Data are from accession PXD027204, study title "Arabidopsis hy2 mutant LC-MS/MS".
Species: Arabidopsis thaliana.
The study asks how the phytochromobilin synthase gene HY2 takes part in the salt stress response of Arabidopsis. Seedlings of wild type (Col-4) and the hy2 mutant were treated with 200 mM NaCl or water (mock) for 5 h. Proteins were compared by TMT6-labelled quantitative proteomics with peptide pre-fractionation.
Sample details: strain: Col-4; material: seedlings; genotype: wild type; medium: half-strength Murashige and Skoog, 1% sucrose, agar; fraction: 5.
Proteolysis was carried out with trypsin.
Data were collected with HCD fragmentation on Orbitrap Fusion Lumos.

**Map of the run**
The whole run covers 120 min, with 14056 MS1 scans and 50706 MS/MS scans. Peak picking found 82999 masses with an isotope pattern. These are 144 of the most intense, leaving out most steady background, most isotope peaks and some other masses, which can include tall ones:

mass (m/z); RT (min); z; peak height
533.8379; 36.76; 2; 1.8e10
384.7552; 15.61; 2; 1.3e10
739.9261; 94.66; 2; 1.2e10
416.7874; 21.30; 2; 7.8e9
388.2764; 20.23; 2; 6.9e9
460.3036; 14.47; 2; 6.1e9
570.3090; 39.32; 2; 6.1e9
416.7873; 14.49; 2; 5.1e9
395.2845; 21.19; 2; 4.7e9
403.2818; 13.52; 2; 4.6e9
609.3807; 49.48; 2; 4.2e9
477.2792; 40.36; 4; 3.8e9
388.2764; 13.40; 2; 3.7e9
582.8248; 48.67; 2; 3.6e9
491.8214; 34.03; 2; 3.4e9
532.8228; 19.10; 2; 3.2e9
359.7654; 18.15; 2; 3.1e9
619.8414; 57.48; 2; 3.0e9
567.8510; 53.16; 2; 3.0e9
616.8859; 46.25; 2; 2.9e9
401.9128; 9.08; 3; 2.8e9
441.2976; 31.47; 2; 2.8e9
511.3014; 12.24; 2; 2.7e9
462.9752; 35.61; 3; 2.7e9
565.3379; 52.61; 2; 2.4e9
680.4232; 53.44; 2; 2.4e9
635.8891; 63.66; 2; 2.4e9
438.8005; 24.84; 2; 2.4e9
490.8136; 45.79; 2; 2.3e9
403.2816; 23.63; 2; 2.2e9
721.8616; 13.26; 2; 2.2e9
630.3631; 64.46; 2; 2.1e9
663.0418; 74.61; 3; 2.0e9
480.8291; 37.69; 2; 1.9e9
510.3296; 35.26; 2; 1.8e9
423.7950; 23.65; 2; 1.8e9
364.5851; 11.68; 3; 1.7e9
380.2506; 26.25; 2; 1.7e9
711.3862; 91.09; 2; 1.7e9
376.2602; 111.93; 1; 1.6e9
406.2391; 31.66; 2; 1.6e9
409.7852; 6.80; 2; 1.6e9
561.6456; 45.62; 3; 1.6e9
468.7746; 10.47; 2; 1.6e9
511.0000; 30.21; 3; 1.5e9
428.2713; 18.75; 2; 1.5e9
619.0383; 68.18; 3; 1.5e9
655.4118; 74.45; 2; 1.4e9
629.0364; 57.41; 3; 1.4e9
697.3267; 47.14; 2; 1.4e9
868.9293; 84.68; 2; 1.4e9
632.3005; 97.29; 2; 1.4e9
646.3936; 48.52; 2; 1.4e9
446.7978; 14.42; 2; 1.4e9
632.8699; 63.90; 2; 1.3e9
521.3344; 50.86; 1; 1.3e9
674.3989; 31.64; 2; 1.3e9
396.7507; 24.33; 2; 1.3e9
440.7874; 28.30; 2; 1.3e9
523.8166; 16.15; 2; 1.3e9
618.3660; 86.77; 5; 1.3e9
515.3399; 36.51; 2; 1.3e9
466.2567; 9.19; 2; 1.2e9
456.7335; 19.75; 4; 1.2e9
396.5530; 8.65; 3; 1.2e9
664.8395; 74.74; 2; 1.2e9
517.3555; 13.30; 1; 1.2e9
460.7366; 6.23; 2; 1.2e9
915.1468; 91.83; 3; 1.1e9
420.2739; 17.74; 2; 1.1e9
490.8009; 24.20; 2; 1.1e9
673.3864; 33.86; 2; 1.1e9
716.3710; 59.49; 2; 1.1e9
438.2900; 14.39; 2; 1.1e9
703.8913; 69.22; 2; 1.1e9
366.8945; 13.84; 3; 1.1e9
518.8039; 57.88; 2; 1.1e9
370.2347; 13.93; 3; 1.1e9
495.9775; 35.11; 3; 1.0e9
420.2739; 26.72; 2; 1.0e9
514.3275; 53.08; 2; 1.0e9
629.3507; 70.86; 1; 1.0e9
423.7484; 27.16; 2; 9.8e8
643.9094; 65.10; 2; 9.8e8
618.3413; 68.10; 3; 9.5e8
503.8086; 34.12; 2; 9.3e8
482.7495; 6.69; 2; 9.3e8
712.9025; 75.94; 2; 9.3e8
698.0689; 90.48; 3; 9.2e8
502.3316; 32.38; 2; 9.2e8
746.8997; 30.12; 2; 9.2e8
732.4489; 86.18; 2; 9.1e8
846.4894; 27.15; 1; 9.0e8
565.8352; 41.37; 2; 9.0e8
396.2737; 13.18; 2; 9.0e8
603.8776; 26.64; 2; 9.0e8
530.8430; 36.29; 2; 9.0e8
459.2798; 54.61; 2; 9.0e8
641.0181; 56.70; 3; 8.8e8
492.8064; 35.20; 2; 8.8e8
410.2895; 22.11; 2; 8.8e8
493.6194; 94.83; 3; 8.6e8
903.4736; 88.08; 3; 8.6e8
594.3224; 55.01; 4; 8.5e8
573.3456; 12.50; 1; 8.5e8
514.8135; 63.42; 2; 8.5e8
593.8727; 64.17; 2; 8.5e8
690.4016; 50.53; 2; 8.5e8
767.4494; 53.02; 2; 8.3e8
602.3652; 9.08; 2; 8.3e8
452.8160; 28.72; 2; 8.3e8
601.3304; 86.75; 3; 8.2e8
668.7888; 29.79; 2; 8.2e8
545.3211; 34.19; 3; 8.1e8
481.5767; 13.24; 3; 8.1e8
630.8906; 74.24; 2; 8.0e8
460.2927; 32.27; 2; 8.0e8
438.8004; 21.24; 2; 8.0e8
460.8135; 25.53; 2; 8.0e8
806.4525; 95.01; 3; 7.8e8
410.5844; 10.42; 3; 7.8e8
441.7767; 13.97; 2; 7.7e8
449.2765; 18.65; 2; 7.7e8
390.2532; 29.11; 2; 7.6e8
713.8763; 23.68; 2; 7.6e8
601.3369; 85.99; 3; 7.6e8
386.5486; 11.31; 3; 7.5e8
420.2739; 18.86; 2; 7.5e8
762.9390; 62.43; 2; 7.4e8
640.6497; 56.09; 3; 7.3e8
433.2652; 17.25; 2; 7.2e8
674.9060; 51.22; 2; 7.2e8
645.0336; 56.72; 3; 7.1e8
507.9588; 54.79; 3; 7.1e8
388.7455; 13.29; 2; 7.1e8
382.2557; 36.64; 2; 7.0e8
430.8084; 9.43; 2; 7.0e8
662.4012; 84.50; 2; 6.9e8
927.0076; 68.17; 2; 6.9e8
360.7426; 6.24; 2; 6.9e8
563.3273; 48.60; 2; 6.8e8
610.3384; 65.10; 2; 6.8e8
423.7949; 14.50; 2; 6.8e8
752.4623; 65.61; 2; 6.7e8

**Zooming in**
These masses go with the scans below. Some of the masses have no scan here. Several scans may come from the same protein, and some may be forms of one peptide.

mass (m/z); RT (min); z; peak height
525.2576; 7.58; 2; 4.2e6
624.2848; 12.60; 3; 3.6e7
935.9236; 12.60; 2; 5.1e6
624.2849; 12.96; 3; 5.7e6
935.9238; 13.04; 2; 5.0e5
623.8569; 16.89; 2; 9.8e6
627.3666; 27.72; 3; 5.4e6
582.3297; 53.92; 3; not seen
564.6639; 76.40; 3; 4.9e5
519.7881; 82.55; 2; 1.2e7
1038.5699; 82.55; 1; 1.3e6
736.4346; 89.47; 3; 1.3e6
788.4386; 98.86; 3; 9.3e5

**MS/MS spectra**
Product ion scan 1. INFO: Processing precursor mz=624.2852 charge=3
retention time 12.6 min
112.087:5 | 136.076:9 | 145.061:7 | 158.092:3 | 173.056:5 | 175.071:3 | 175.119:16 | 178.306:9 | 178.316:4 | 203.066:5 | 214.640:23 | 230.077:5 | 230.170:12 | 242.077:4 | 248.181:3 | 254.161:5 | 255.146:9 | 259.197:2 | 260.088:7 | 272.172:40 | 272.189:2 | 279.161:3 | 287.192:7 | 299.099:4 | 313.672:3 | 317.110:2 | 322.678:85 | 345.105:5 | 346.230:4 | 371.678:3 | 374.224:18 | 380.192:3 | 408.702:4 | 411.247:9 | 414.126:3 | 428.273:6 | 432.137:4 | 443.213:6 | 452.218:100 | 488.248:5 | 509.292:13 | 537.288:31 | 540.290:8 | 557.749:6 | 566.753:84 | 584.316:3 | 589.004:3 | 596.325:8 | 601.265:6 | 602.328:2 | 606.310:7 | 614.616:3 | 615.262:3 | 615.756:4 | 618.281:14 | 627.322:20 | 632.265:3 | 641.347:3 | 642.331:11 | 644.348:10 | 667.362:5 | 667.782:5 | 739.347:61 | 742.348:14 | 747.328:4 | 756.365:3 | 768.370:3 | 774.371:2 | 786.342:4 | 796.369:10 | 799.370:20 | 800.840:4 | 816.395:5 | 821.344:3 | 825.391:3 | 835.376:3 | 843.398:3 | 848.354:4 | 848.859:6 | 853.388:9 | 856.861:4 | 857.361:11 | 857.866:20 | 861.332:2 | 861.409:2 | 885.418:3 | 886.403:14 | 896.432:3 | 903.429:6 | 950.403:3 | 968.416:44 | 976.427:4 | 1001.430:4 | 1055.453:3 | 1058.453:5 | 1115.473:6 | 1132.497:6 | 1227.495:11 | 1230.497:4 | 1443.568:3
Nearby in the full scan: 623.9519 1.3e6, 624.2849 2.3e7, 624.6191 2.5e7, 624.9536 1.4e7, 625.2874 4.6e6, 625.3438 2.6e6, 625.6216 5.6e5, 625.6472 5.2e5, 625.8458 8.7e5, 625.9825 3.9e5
Possible sequences:
1) (tmt)-GSYSN(deam)GGDSGDSERPR: almost certain, 99%
Annotation:
- 112.087: imm. R-NH3
- 136.076: imm. Y
- 145.061: internal SG
- 158.092: y1-NH3
- 173.056: internal N(deam)G
- 175.071: internal SN(deam)-CO
- 175.119: y1
- 203.066: internal SN(deam)
- 214.640: y3²⁺
- 230.077: internal N(deam)GG
- 230.170: cleaved tag
- 242.077: internal SN(deam)G-H2O
- 254.161: y2-H2O
- 255.146: y2-NH3
- 259.197: a1
- 260.088: internal SN(deam)G
- 272.172: y2
- 279.161: y4²⁺
- 287.192: b1
- 313.672: y5-H2O²⁺
- 317.110: internal SN(deam)GG
- 322.678: y5²⁺
- 345.105: internal N(deam)GGD
- 346.230: a2
- 371.678: y6-NH3²⁺
- 374.224: b2
- 380.192: y6²⁺
- 408.702: y7²⁺
- 411.247: y3-NH3
- 428.273: y3
- 443.213: y8-H2O²⁺
- 452.218: y8²⁺
- 509.292: a3
- 537.288: b3
- 540.290: y4-NH3
- 557.749: y11-H2O²⁺
- 566.753: y11²⁺
- 606.310: b4-H2O
- 615.262: y12-H2O²⁺
- 615.756: y12-NH3²⁺
- 618.281: precursor-H2O³⁺
- 627.322: y5-NH3
- 644.348: y5
- 667.782: y13²⁺
- 739.347: b5
- 742.348: y6-NH3
- 768.370: a6
- 796.369: b6
- 799.370: y7-NH3
- 816.395: y7
- 825.391: a7
- 835.376: b7-H2O
- 848.859: b15²⁺
- 853.388: b7
- 885.418: y8-H2O
- 886.403: y8-NH3
- 903.429: y8
- 950.403: b8-H2O
- 968.416: b8
- 1001.430: y9-NH3
- 1055.453: b9
- 1058.453: y10-NH3
- 1115.473: y11-NH3
- 1132.497: y11
- 1227.495: b11
- 1230.497: y12-NH3
- 1443.568: b13

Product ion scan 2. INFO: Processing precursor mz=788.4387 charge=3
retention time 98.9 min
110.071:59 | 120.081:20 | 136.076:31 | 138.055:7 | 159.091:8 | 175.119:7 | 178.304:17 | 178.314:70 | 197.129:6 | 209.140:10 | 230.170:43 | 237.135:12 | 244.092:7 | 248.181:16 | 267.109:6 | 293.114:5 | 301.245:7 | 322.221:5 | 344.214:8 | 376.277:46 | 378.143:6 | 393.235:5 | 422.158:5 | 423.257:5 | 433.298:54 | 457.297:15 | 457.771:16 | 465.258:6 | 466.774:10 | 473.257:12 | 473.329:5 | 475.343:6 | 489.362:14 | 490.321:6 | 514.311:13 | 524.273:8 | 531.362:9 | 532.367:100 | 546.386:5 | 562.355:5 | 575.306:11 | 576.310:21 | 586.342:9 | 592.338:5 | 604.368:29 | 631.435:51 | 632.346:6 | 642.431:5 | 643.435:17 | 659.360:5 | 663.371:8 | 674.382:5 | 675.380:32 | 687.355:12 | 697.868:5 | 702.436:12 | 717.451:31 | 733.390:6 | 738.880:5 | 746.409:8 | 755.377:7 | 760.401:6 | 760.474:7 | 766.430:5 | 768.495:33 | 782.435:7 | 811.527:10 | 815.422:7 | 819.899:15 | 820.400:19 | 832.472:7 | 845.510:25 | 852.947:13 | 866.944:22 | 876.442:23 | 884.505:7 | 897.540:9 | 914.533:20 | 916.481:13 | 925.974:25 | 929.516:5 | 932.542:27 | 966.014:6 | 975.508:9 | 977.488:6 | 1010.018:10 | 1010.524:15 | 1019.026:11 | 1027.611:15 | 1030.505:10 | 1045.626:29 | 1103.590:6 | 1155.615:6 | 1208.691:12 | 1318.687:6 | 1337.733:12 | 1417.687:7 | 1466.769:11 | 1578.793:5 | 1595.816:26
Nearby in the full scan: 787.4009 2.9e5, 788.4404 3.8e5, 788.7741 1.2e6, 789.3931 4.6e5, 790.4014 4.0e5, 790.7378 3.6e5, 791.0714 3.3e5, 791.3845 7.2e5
Possible sequences:
1) (tmt)-NLFLQSLYEEEHVVGK(tmt): almost certain, 99%
Annotation:
- 110.071: imm. H
- 120.081: imm. F
- 136.076: imm. Y
- 209.140: internal HV-CO
- 230.170: cleaved tag
- 237.135: internal HV
- 267.109: internal EH
- 293.114: internal YE
- 344.214: b1
- 376.277: y1
- 422.158: internal YEE
- 433.298: y2
- 457.297: b2
- 532.367: y3
- 604.368: b3
- 631.435: y4
- 717.451: b4
- 768.495: y5
- 782.435: precursor-H2O³⁺
- 815.422: y12-NH3²⁺
- 845.510: b5
- 866.944: b12²⁺
- 897.540: y6
- 914.533: b6-H2O
- 916.481: b13²⁺
- 932.542: b6
- 966.014: b14²⁺
- 1027.611: b7-H2O
- 1045.626: b7
- 1155.615: y8
- 1208.691: b8
- 1318.687: y9
- 1337.733: b9
- 1466.769: b10
- 1578.793: b11-NH3
- 1595.816: b11

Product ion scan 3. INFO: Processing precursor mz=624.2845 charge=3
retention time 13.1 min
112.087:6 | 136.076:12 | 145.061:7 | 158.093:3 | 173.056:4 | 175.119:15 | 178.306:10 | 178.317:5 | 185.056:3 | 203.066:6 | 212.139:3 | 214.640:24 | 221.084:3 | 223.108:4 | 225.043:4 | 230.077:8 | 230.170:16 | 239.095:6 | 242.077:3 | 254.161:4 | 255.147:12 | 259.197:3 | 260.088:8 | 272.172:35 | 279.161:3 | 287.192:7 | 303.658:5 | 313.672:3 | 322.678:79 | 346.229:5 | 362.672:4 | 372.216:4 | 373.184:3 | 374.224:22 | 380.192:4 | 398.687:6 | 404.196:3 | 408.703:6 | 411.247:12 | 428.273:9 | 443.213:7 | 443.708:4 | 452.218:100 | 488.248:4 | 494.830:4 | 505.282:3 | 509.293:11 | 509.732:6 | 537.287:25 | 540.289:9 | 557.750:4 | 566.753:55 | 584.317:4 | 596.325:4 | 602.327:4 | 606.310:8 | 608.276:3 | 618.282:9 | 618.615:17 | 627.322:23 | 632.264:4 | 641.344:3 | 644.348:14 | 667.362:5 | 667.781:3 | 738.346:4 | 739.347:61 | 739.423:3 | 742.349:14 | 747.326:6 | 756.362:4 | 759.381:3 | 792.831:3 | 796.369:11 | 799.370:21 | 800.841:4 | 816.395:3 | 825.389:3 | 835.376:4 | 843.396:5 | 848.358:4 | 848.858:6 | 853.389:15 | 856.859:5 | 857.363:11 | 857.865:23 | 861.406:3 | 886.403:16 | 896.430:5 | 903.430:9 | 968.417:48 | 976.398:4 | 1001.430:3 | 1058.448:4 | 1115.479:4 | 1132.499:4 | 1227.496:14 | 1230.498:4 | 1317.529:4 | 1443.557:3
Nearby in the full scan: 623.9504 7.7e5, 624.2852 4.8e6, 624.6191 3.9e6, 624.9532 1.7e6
Same precursor as scan 1. Shared peaks include that scan's y6²⁺, y7, y7²⁺, y8, y8²⁺, y11, y11²⁺ and y13²⁺.
Possible sequences:
1) (tmt)-GSYSN(deam)GGDSGDSERPR: almost certain, 99%
Annotation:
- 112.087: imm. R-NH3
- 136.076: imm. Y
- 145.061: internal SG
- 158.093: y1-NH3
- 173.056: internal N(deam)G
- 175.119: y1
- 185.056: internal SN(deam)-H2O
- 203.066: internal SN(deam)
- 214.640: y3²⁺
- 230.077: internal N(deam)GG
- 230.170: cleaved tag
- 242.077: internal SN(deam)G-H2O
- 254.161: y2-H2O
- 255.147: y2-NH3
- 259.197: a1
- 260.088: internal SN(deam)G
- 272.172: y2
- 279.161: y4²⁺
- 287.192: b1
- 313.672: y5-H2O²⁺
- 322.678: y5²⁺
- 346.229: a2
- 373.184: internal SER
- 374.224: b2
- 380.192: y6²⁺
- 408.703: y7²⁺
- 411.247: y3-NH3
- 428.273: y3
- 443.213: y8-H2O²⁺
- 443.708: y8-NH3²⁺
- 452.218: y8²⁺
- 509.293: a3
- 509.732: y9²⁺
- 537.287: b3
- 540.289: y4-NH3
- 557.750: y11-H2O²⁺
- 566.753: y11²⁺
- 606.310: b4-H2O
- 618.282: precursor-H2O³⁺
- 618.615: precursor-NH3³⁺
- 627.322: y5-NH3
- 644.348: y5
- 667.781: y13²⁺
- 739.347: b5
- 742.349: y6-NH3
- 759.381: y6
- 792.831: y15²⁺
- 796.369: b6
- 799.370: y7-NH3
- 816.395: y7
- 825.389: a7
- 835.376: b7-H2O
- 853.389: b7
- 886.403: y8-NH3
- 903.430: y8
- 968.417: b8
- 1001.430: y9-NH3
- 1058.448: y10-NH3
- 1115.479: y11-NH3
- 1132.499: y11
- 1227.496: b11
- 1230.498: y12-NH3
- 1317.529: y13-NH3

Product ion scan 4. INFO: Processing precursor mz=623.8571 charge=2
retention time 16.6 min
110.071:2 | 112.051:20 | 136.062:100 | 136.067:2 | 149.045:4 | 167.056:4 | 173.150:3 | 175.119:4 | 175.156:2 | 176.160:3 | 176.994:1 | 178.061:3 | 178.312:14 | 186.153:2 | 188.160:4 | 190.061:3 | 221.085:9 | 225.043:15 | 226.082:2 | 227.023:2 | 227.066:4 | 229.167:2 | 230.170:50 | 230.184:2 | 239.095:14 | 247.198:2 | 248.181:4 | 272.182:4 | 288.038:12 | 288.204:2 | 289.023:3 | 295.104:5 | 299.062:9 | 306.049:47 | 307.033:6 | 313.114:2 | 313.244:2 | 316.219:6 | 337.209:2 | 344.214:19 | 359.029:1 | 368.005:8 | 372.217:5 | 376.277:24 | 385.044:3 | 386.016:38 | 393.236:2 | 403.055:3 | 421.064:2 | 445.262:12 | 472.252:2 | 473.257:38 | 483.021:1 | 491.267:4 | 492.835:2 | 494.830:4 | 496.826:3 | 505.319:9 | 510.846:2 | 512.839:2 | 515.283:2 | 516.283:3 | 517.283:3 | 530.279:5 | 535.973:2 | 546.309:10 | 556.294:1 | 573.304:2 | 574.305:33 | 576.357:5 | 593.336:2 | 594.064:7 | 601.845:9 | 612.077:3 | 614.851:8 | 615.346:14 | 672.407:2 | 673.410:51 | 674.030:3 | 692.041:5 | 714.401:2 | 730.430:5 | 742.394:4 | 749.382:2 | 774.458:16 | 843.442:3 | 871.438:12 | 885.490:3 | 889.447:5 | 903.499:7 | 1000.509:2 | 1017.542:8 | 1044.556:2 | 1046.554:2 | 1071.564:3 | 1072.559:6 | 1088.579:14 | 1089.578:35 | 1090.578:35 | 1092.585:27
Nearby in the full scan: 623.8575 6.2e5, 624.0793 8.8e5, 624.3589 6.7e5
Possible sequences:
1) (tmt)-NETPAEK(tmt): almost certain, 99%
Annotation:
- 230.170: cleaved tag
- 316.219: a1
- 337.209: y4²⁺
- 344.214: b1
- 376.277: y1
- 445.262: a2
- 473.257: b2
- 505.319: y2
- 546.309: a3
- 556.294: b3-H2O
- 574.305: b3
- 576.357: y3
- 614.851: precursor-H2O²⁺
- 615.346: precursor-NH3²⁺
- 673.410: y4
- 714.401: a5
- 742.394: b5
- 774.458: y5
- 843.442: a6
- 871.438: b6
- 885.490: y6-H2O
- 903.499: y6

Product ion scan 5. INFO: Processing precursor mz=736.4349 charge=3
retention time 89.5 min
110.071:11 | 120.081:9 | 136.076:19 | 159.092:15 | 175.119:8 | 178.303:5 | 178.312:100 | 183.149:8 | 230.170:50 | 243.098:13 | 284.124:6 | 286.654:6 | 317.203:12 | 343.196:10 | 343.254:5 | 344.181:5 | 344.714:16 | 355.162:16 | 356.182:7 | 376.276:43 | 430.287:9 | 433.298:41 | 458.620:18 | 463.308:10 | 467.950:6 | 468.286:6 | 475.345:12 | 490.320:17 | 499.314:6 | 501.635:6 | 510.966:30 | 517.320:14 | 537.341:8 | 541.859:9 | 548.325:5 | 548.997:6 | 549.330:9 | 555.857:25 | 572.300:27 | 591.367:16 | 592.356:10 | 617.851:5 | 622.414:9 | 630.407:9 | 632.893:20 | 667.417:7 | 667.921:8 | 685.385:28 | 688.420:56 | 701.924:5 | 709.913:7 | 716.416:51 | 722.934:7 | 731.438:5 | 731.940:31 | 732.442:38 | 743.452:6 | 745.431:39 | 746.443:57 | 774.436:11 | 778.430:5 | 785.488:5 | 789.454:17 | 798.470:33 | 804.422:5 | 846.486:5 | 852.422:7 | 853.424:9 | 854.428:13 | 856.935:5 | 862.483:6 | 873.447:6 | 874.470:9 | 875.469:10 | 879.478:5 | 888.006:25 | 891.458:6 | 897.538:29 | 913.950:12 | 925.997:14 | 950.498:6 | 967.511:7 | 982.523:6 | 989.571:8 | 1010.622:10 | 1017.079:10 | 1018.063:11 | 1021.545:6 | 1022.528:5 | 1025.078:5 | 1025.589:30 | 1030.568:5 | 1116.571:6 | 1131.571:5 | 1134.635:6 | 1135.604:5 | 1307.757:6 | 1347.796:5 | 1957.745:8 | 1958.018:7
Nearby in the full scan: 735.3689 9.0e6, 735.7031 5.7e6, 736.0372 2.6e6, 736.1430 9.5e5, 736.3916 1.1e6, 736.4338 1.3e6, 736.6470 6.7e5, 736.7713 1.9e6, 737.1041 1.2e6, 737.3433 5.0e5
Possible sequences:
1) (tmt)-SLSIN(deam)EFLK(tmt)PADGK(tmt): almost certain, 99%
Annotation:
- 120.081: imm. F
- 230.170: cleaved tag
- 284.124: internal PAD
- 317.203: b1
- 376.276: y1
- 430.287: b2
- 433.298: y2
- 499.314: b3-H2O
- 517.320: b3
- 537.341: y6²⁺
- 548.325: y3
- 630.407: b4
- 667.417: y8²⁺
- 667.921: y8²⁺ 13C
- 716.416: y5
- 722.934: y9-H2O²⁺
- 731.940: y9²⁺
- 732.442: y9²⁺ 13C
- 745.431: b5
- 746.443: b9²⁺
- 789.454: y10²⁺
- 874.470: b6
- 888.006: b12²⁺
- 1021.545: b7
- 1134.635: b8

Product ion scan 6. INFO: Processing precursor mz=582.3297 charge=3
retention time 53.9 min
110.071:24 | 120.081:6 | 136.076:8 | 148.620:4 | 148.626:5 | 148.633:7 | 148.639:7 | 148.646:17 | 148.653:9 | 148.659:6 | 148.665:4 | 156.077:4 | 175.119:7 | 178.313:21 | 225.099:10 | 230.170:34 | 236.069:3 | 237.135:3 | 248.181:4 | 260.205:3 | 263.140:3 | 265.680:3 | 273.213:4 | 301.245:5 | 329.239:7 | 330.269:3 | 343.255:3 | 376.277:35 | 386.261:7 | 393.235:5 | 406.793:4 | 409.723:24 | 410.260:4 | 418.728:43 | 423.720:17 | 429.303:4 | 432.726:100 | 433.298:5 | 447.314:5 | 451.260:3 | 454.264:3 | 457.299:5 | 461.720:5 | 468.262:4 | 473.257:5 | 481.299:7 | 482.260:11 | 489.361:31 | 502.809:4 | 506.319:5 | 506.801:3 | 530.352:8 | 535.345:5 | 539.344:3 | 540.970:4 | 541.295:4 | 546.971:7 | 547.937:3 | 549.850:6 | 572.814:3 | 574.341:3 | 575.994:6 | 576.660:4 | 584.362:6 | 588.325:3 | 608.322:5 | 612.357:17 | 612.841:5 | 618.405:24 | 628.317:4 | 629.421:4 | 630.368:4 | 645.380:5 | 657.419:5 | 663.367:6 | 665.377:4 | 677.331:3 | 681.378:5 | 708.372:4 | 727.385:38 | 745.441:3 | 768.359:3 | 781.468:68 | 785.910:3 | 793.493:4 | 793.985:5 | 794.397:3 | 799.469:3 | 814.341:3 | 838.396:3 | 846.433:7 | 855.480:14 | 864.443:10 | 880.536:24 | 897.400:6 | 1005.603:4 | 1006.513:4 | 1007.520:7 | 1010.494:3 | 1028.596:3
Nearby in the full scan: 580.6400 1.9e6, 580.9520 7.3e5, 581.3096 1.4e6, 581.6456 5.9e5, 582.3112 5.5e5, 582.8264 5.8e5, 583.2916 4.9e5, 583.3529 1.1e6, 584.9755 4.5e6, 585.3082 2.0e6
Possible sequences: none found

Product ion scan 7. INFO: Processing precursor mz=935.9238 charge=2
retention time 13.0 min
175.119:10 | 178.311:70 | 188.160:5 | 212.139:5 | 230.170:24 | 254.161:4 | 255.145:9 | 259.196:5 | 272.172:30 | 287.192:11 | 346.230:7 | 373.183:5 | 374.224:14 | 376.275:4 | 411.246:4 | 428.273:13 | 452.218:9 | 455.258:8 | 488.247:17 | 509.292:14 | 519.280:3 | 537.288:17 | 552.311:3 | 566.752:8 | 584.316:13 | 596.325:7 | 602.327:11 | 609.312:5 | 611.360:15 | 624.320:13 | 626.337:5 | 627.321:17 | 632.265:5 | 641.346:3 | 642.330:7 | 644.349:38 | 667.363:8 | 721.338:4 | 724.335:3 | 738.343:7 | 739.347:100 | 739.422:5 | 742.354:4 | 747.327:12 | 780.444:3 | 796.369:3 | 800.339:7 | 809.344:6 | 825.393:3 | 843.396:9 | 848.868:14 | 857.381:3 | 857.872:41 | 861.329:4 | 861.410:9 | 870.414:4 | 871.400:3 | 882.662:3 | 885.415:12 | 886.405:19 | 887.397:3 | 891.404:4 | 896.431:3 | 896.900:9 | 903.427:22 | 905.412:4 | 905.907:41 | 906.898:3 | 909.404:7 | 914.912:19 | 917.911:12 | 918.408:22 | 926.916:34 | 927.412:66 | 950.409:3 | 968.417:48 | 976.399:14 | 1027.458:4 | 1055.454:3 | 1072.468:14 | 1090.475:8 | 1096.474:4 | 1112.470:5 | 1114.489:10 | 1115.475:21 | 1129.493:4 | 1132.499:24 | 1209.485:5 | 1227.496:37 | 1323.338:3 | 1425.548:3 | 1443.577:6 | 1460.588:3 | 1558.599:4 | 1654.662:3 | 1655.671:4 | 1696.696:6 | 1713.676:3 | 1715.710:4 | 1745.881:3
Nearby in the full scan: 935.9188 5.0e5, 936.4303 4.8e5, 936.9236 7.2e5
The same neutral mass as scan 1, at another charge and at about the same time. Shared peaks include that scan's y1, y2, y3, y5, y8, y8²⁺, y11 and y11²⁺.
Possible sequences:
1) (tmt)-GSYSN(deam)GGDSGDSERPR: almost certain, 99%
Annotation:
- 175.119: y1
- 230.170: cleaved tag
- 254.161: y2-H2O
- 255.145: y2-NH3
- 259.196: a1
- 272.172: y2
- 287.192: b1
- 346.230: a2
- 373.183: internal SER
- 374.224: b2
- 411.246: y3-NH3
- 428.273: y3
- 452.218: y8²⁺
- 509.292: a3
- 519.280: b3-H2O
- 537.288: b3
- 566.752: y11²⁺
- 596.325: a4
- 624.320: b4
- 626.337: y5-H2O
- 627.321: y5-NH3
- 644.349: y5
- 721.338: b5-H2O
- 739.347: b5
- 742.354: y6-NH3
- 796.369: b6
- 800.339: b14²⁺
- 848.868: b15²⁺
- 885.415: y8-H2O
- 886.405: y8-NH3
- 903.427: y8
- 926.916: precursor-H2O²⁺
- 927.412: precursor-NH3²⁺
- 950.409: b8-H2O
- 968.417: b8
- 1027.458: a9
- 1055.454: b9
- 1112.470: b10
- 1114.489: y11-H2O
- 1115.475: y11-NH3
- 1132.499: y11
- 1209.485: b11-H2O
- 1227.496: b11
- 1443.577: b13

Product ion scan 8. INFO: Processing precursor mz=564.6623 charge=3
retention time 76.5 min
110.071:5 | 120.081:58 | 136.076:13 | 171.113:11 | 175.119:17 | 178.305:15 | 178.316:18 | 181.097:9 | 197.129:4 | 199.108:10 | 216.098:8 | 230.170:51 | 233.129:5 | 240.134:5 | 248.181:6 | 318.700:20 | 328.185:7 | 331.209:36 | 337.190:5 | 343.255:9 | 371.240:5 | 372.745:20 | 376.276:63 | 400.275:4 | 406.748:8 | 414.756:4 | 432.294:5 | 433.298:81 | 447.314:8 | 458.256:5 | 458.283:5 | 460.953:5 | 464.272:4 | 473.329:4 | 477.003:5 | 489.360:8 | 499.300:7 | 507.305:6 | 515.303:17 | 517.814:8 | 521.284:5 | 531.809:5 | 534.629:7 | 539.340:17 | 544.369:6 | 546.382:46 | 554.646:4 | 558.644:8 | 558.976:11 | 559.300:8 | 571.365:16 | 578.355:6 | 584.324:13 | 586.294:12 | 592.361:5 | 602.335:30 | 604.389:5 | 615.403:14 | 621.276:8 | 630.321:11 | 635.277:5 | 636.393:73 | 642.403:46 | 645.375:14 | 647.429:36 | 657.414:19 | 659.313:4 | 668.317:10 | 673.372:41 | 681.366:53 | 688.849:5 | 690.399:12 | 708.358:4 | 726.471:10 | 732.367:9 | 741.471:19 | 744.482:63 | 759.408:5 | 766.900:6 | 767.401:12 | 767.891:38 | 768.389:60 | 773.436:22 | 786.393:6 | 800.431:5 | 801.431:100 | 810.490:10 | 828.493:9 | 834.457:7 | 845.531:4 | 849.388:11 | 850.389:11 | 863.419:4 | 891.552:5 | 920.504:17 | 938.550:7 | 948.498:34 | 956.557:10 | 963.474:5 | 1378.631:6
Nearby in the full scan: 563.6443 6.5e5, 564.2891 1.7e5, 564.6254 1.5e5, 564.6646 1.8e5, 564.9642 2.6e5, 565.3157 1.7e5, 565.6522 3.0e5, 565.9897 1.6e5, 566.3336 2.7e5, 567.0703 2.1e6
Possible sequences:
1) (tmt)-IGDSAQFPTLGK(tmt): almost certain, 99%
Annotation:
- 120.081: imm. F
- 230.170: cleaved tag
- 343.255: b1
- 372.745: y5²⁺
- 376.276: y1
- 400.275: b2
- 433.298: y2
- 515.303: b3
- 546.382: y3
- 584.324: b4-H2O
- 602.335: b4
- 645.375: a5
- 647.429: y4
- 673.372: b5
- 726.471: y5-H2O
- 744.482: y5
- 773.436: a6
- 801.431: b6
- 891.552: y6
- 920.504: a7
- 948.498: b7

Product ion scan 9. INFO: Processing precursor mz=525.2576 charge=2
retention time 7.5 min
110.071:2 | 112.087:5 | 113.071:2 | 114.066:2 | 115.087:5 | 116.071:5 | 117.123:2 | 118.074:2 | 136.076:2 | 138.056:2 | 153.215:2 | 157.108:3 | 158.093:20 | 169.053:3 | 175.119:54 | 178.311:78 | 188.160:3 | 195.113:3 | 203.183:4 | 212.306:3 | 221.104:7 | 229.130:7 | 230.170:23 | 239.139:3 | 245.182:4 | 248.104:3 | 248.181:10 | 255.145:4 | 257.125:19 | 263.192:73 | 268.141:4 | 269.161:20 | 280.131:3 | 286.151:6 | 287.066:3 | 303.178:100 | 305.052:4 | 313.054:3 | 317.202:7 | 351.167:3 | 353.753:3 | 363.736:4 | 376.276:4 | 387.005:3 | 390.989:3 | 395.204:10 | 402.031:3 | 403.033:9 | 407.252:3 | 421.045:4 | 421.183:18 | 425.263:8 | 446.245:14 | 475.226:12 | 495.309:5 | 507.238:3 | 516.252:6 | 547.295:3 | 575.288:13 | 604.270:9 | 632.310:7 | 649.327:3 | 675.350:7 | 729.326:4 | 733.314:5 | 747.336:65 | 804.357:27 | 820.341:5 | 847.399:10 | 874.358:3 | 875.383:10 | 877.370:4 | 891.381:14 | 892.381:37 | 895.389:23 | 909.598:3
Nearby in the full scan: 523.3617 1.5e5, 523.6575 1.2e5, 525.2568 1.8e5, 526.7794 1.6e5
Possible sequences:
1) (tmt)-SEEGDGAR: almost certain, 99%
Annotation:
- 112.087: imm. R-NH3
- 157.108: y1-H2O
- 158.093: y1-NH3
- 175.119: y1
- 229.130: y2-NH3
- 230.170: cleaved tag
- 286.151: y3-NH3
- 303.178: y3
- 317.202: b1
- 446.245: b2
- 475.226: y5
- 516.252: precursor-H2O²⁺
- 547.295: a3
- 575.288: b3
- 604.270: y6
- 632.310: b4
- 729.326: b5-H2O
- 733.314: y7
- 747.336: b5
- 804.357: b6

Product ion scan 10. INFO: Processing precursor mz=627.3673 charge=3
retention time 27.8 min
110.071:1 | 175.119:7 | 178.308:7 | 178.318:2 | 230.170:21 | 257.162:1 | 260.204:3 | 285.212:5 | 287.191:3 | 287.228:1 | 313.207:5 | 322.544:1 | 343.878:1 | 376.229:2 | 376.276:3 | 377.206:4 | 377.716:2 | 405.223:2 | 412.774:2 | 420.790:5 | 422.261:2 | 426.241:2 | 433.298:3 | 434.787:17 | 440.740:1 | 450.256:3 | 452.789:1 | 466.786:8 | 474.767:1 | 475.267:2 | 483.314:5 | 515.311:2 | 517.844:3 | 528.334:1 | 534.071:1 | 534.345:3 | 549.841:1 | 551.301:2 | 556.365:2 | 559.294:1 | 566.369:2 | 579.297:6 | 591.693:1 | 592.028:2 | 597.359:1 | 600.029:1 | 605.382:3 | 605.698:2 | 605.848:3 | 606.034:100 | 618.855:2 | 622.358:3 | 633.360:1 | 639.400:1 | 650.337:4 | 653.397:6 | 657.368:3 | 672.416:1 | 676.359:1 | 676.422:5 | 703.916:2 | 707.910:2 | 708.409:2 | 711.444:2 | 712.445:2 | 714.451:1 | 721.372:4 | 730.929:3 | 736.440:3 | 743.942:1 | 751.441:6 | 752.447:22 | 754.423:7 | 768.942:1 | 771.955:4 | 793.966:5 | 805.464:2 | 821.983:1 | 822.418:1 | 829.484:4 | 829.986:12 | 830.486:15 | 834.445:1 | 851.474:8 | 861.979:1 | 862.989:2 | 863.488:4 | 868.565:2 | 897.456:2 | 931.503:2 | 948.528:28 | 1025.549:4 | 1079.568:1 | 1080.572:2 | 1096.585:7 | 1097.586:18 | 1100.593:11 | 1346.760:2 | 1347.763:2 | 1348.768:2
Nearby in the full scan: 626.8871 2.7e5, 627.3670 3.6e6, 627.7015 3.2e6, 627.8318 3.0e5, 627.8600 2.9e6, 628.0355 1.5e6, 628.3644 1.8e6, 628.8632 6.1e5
Possible sequences:
1) (tmt)-M(ox)PTK(tmt)PPPPSQAVR: almost certain, 99%
Annotation:
- 175.119: y1
- 230.170: cleaved tag
- 257.162: y2-NH3
- 377.206: b1
- 377.716: y7²⁺
- 426.241: y8²⁺
- 466.786: b4²⁺
- 474.767: y9²⁺
- 515.311: b5²⁺
- 556.365: internal PTK(tmt)
- 606.034: precursor-CH4SO³⁺
- 653.397: y10²⁺
- 657.368: y6
- 703.916: y11²⁺
- 752.447: y12²⁺
- 754.423: y7
- 834.445: y8-NH3
- 851.474: y8
- 868.565: b4-CH4SO
- 931.503: y9-NH3
- 948.528: y9
Probably co-isolated: (tmt)-GYEAATGK(tmt)/2 at m/z 627.86, with y1 376.276, y2 433.298, b2 450.256, y3 534.345, b3 579.297, y4 605.382, b4 650.337, y5 676.422, b5 721.372, y6 805.464, b6 822.418

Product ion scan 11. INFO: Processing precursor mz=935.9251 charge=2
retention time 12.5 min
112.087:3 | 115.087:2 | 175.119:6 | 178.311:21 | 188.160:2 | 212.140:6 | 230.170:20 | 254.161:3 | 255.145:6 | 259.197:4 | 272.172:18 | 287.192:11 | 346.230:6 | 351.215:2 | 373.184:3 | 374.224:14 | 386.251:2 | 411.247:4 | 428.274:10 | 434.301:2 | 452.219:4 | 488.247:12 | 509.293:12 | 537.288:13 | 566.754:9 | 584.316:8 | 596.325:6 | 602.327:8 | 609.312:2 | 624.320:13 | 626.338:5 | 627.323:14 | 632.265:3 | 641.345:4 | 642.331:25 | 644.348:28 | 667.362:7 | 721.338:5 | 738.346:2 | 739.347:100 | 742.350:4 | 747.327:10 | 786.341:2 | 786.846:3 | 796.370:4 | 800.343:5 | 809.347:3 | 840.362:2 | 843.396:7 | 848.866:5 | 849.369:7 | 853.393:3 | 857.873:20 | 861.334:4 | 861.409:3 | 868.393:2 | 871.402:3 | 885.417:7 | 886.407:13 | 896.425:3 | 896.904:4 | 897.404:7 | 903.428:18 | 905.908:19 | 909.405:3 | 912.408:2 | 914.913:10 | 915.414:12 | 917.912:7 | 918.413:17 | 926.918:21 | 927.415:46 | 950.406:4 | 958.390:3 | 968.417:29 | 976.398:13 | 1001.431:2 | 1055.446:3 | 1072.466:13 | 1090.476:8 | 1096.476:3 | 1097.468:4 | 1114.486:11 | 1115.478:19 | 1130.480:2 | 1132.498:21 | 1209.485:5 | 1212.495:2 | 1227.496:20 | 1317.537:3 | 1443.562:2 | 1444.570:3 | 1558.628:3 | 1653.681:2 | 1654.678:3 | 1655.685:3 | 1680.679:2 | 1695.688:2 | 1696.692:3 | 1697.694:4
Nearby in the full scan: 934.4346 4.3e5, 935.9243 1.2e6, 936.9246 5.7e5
The same neutral mass as scan 1, in a different charge state and at about the same time. Recurring here: scan 1's y1, y2, y3, y5, y8, y8²⁺, y11 and y11²⁺.
Possible sequences:
1) (tmt)-GSYSN(deam)GGDSGDSERPR: almost certain, 99%
Annotation:
- 112.087: imm. R-NH3
- 175.119: y1
- 230.170: cleaved tag
- 254.161: y2-H2O
- 255.145: y2-NH3
- 259.197: a1
- 272.172: y2
- 287.192: b1
- 346.230: a2
- 373.184: internal SER
- 374.224: b2
- 411.247: y3-NH3
- 428.274: y3
- 452.219: y8²⁺
- 509.293: a3
- 537.288: b3
- 566.754: y11²⁺
- 596.325: a4
- 624.320: b4
- 626.338: y5-H2O
- 627.323: y5-NH3
- 644.348: y5
- 721.338: b5-H2O
- 739.347: b5
- 742.350: y6-NH3
- 796.370: b6
- 800.343: b14²⁺
- 840.362: b15-NH3²⁺
- 848.866: b15²⁺
- 849.369: b15²⁺ 13C
- 853.393: b7
- 885.417: y8-H2O
- 886.407: y8-NH3
- 903.428: y8
- 926.918: precursor-H2O²⁺
- 927.415: precursor-NH3²⁺
- 950.406: b8-H2O
- 968.417: b8
- 1001.431: y9-NH3
- 1055.446: b9
- 1114.486: y11-H2O
- 1115.478: y11-NH3
- 1132.498: y11
- 1209.485: b11-H2O
- 1227.496: b11
- 1317.537: y13-NH3
- 1443.562: b13
- 1444.570: b13 13C

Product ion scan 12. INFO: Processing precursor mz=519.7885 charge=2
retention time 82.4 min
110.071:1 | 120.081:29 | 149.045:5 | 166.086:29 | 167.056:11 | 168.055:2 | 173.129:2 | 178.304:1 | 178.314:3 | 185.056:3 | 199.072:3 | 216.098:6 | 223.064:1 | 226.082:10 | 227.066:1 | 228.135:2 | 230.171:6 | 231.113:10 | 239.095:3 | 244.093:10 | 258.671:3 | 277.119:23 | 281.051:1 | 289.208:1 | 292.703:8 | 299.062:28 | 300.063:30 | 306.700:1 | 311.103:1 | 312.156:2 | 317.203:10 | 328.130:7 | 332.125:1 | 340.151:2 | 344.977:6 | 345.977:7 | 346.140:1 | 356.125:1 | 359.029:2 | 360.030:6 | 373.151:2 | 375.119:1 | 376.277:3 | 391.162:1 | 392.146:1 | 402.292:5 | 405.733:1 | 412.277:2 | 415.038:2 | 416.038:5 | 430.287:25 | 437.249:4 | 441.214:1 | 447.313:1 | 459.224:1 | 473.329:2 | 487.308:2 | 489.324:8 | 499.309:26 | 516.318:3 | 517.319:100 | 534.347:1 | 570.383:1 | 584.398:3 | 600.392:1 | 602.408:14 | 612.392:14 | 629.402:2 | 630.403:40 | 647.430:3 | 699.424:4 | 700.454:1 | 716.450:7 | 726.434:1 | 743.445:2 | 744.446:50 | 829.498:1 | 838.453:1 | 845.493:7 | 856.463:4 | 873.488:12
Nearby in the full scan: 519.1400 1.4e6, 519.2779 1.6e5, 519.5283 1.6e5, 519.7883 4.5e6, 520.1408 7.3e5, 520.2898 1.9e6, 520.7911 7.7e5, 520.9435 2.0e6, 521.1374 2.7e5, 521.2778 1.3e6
Relative to scan 5, the neutral mass is about 1168.72 Da lighter. The peaks in common include scan 5's b1, b2, b3 and b4.
Possible sequences:
1) (tmt)-SLSINEF: almost certain, 99%
Annotation:
- 120.081: imm. F
- 166.086: y1
- 216.098: internal NE-CO
- 226.082: internal NE-H2O
- 228.135: internal IN
- 230.171: cleaved tag
- 244.093: internal NE
- 277.119: y2-H2O
- 289.208: a1
- 317.203: b1
- 391.162: y3-H2O
- 392.146: y3-NH3
- 402.292: a2
- 412.277: b2-H2O
- 430.287: b2
- 489.324: a3
- 499.309: b3-H2O
- 517.319: b3
- 602.408: a4
- 612.392: b4-H2O
- 630.403: b4
- 716.450: a5
- 726.434: b5-H2O
- 744.446: b5
- 845.493: a6
- 856.463: b6-NH3
- 873.488: b6

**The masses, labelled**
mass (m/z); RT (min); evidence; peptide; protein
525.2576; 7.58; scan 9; (tmt)-SEEGDGAR; RGGB
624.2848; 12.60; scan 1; (tmt)-GSYSN(deam)GGDSGDSERPR; RGGB
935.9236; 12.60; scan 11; (tmt)-GSYSN(deam)GGDSGDSERPR; RGGB
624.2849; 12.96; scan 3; (tmt)-GSYSN(deam)GGDSGDSERPR; RGGB
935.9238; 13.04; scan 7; (tmt)-GSYSN(deam)GGDSGDSERPR; RGGB
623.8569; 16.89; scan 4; (tmt)-NETPAEK(tmt); RGGB
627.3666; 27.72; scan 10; (tmt)-M(ox)PTK(tmt)PPPPSQAVR; RGGB
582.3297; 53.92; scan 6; unknown; -
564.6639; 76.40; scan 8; (tmt)-IGDSAQFPTLGK(tmt); RGGB
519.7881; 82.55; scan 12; (tmt)-SLSINEF; RGGB (or a close relative)
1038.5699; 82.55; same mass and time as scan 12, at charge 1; (tmt)-SLSINEF; RGGB (or a close relative)
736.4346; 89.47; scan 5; (tmt)-SLSIN(deam)EFLK(tmt)PADGK(tmt); RGGB (or a close relative)
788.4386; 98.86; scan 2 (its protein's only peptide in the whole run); (tmt)-NLFLQSLYEEEHVVGK(tmt); Protein misato homolog 1 (A0A654FWA6) (rests on one peptide)

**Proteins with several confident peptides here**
- Scans 1, 3, 4, 5, 7, 8, 9, 10, 11 and 12: 7 peptides of RGG repeats nuclear RNA binding protein B (RGGB, O23593). These scans cover residues 40-52, 101-108, 122-137, 200-206, 285-298 and 349-360 of its 360 residues. 2 of the peptides could also come from a close relative.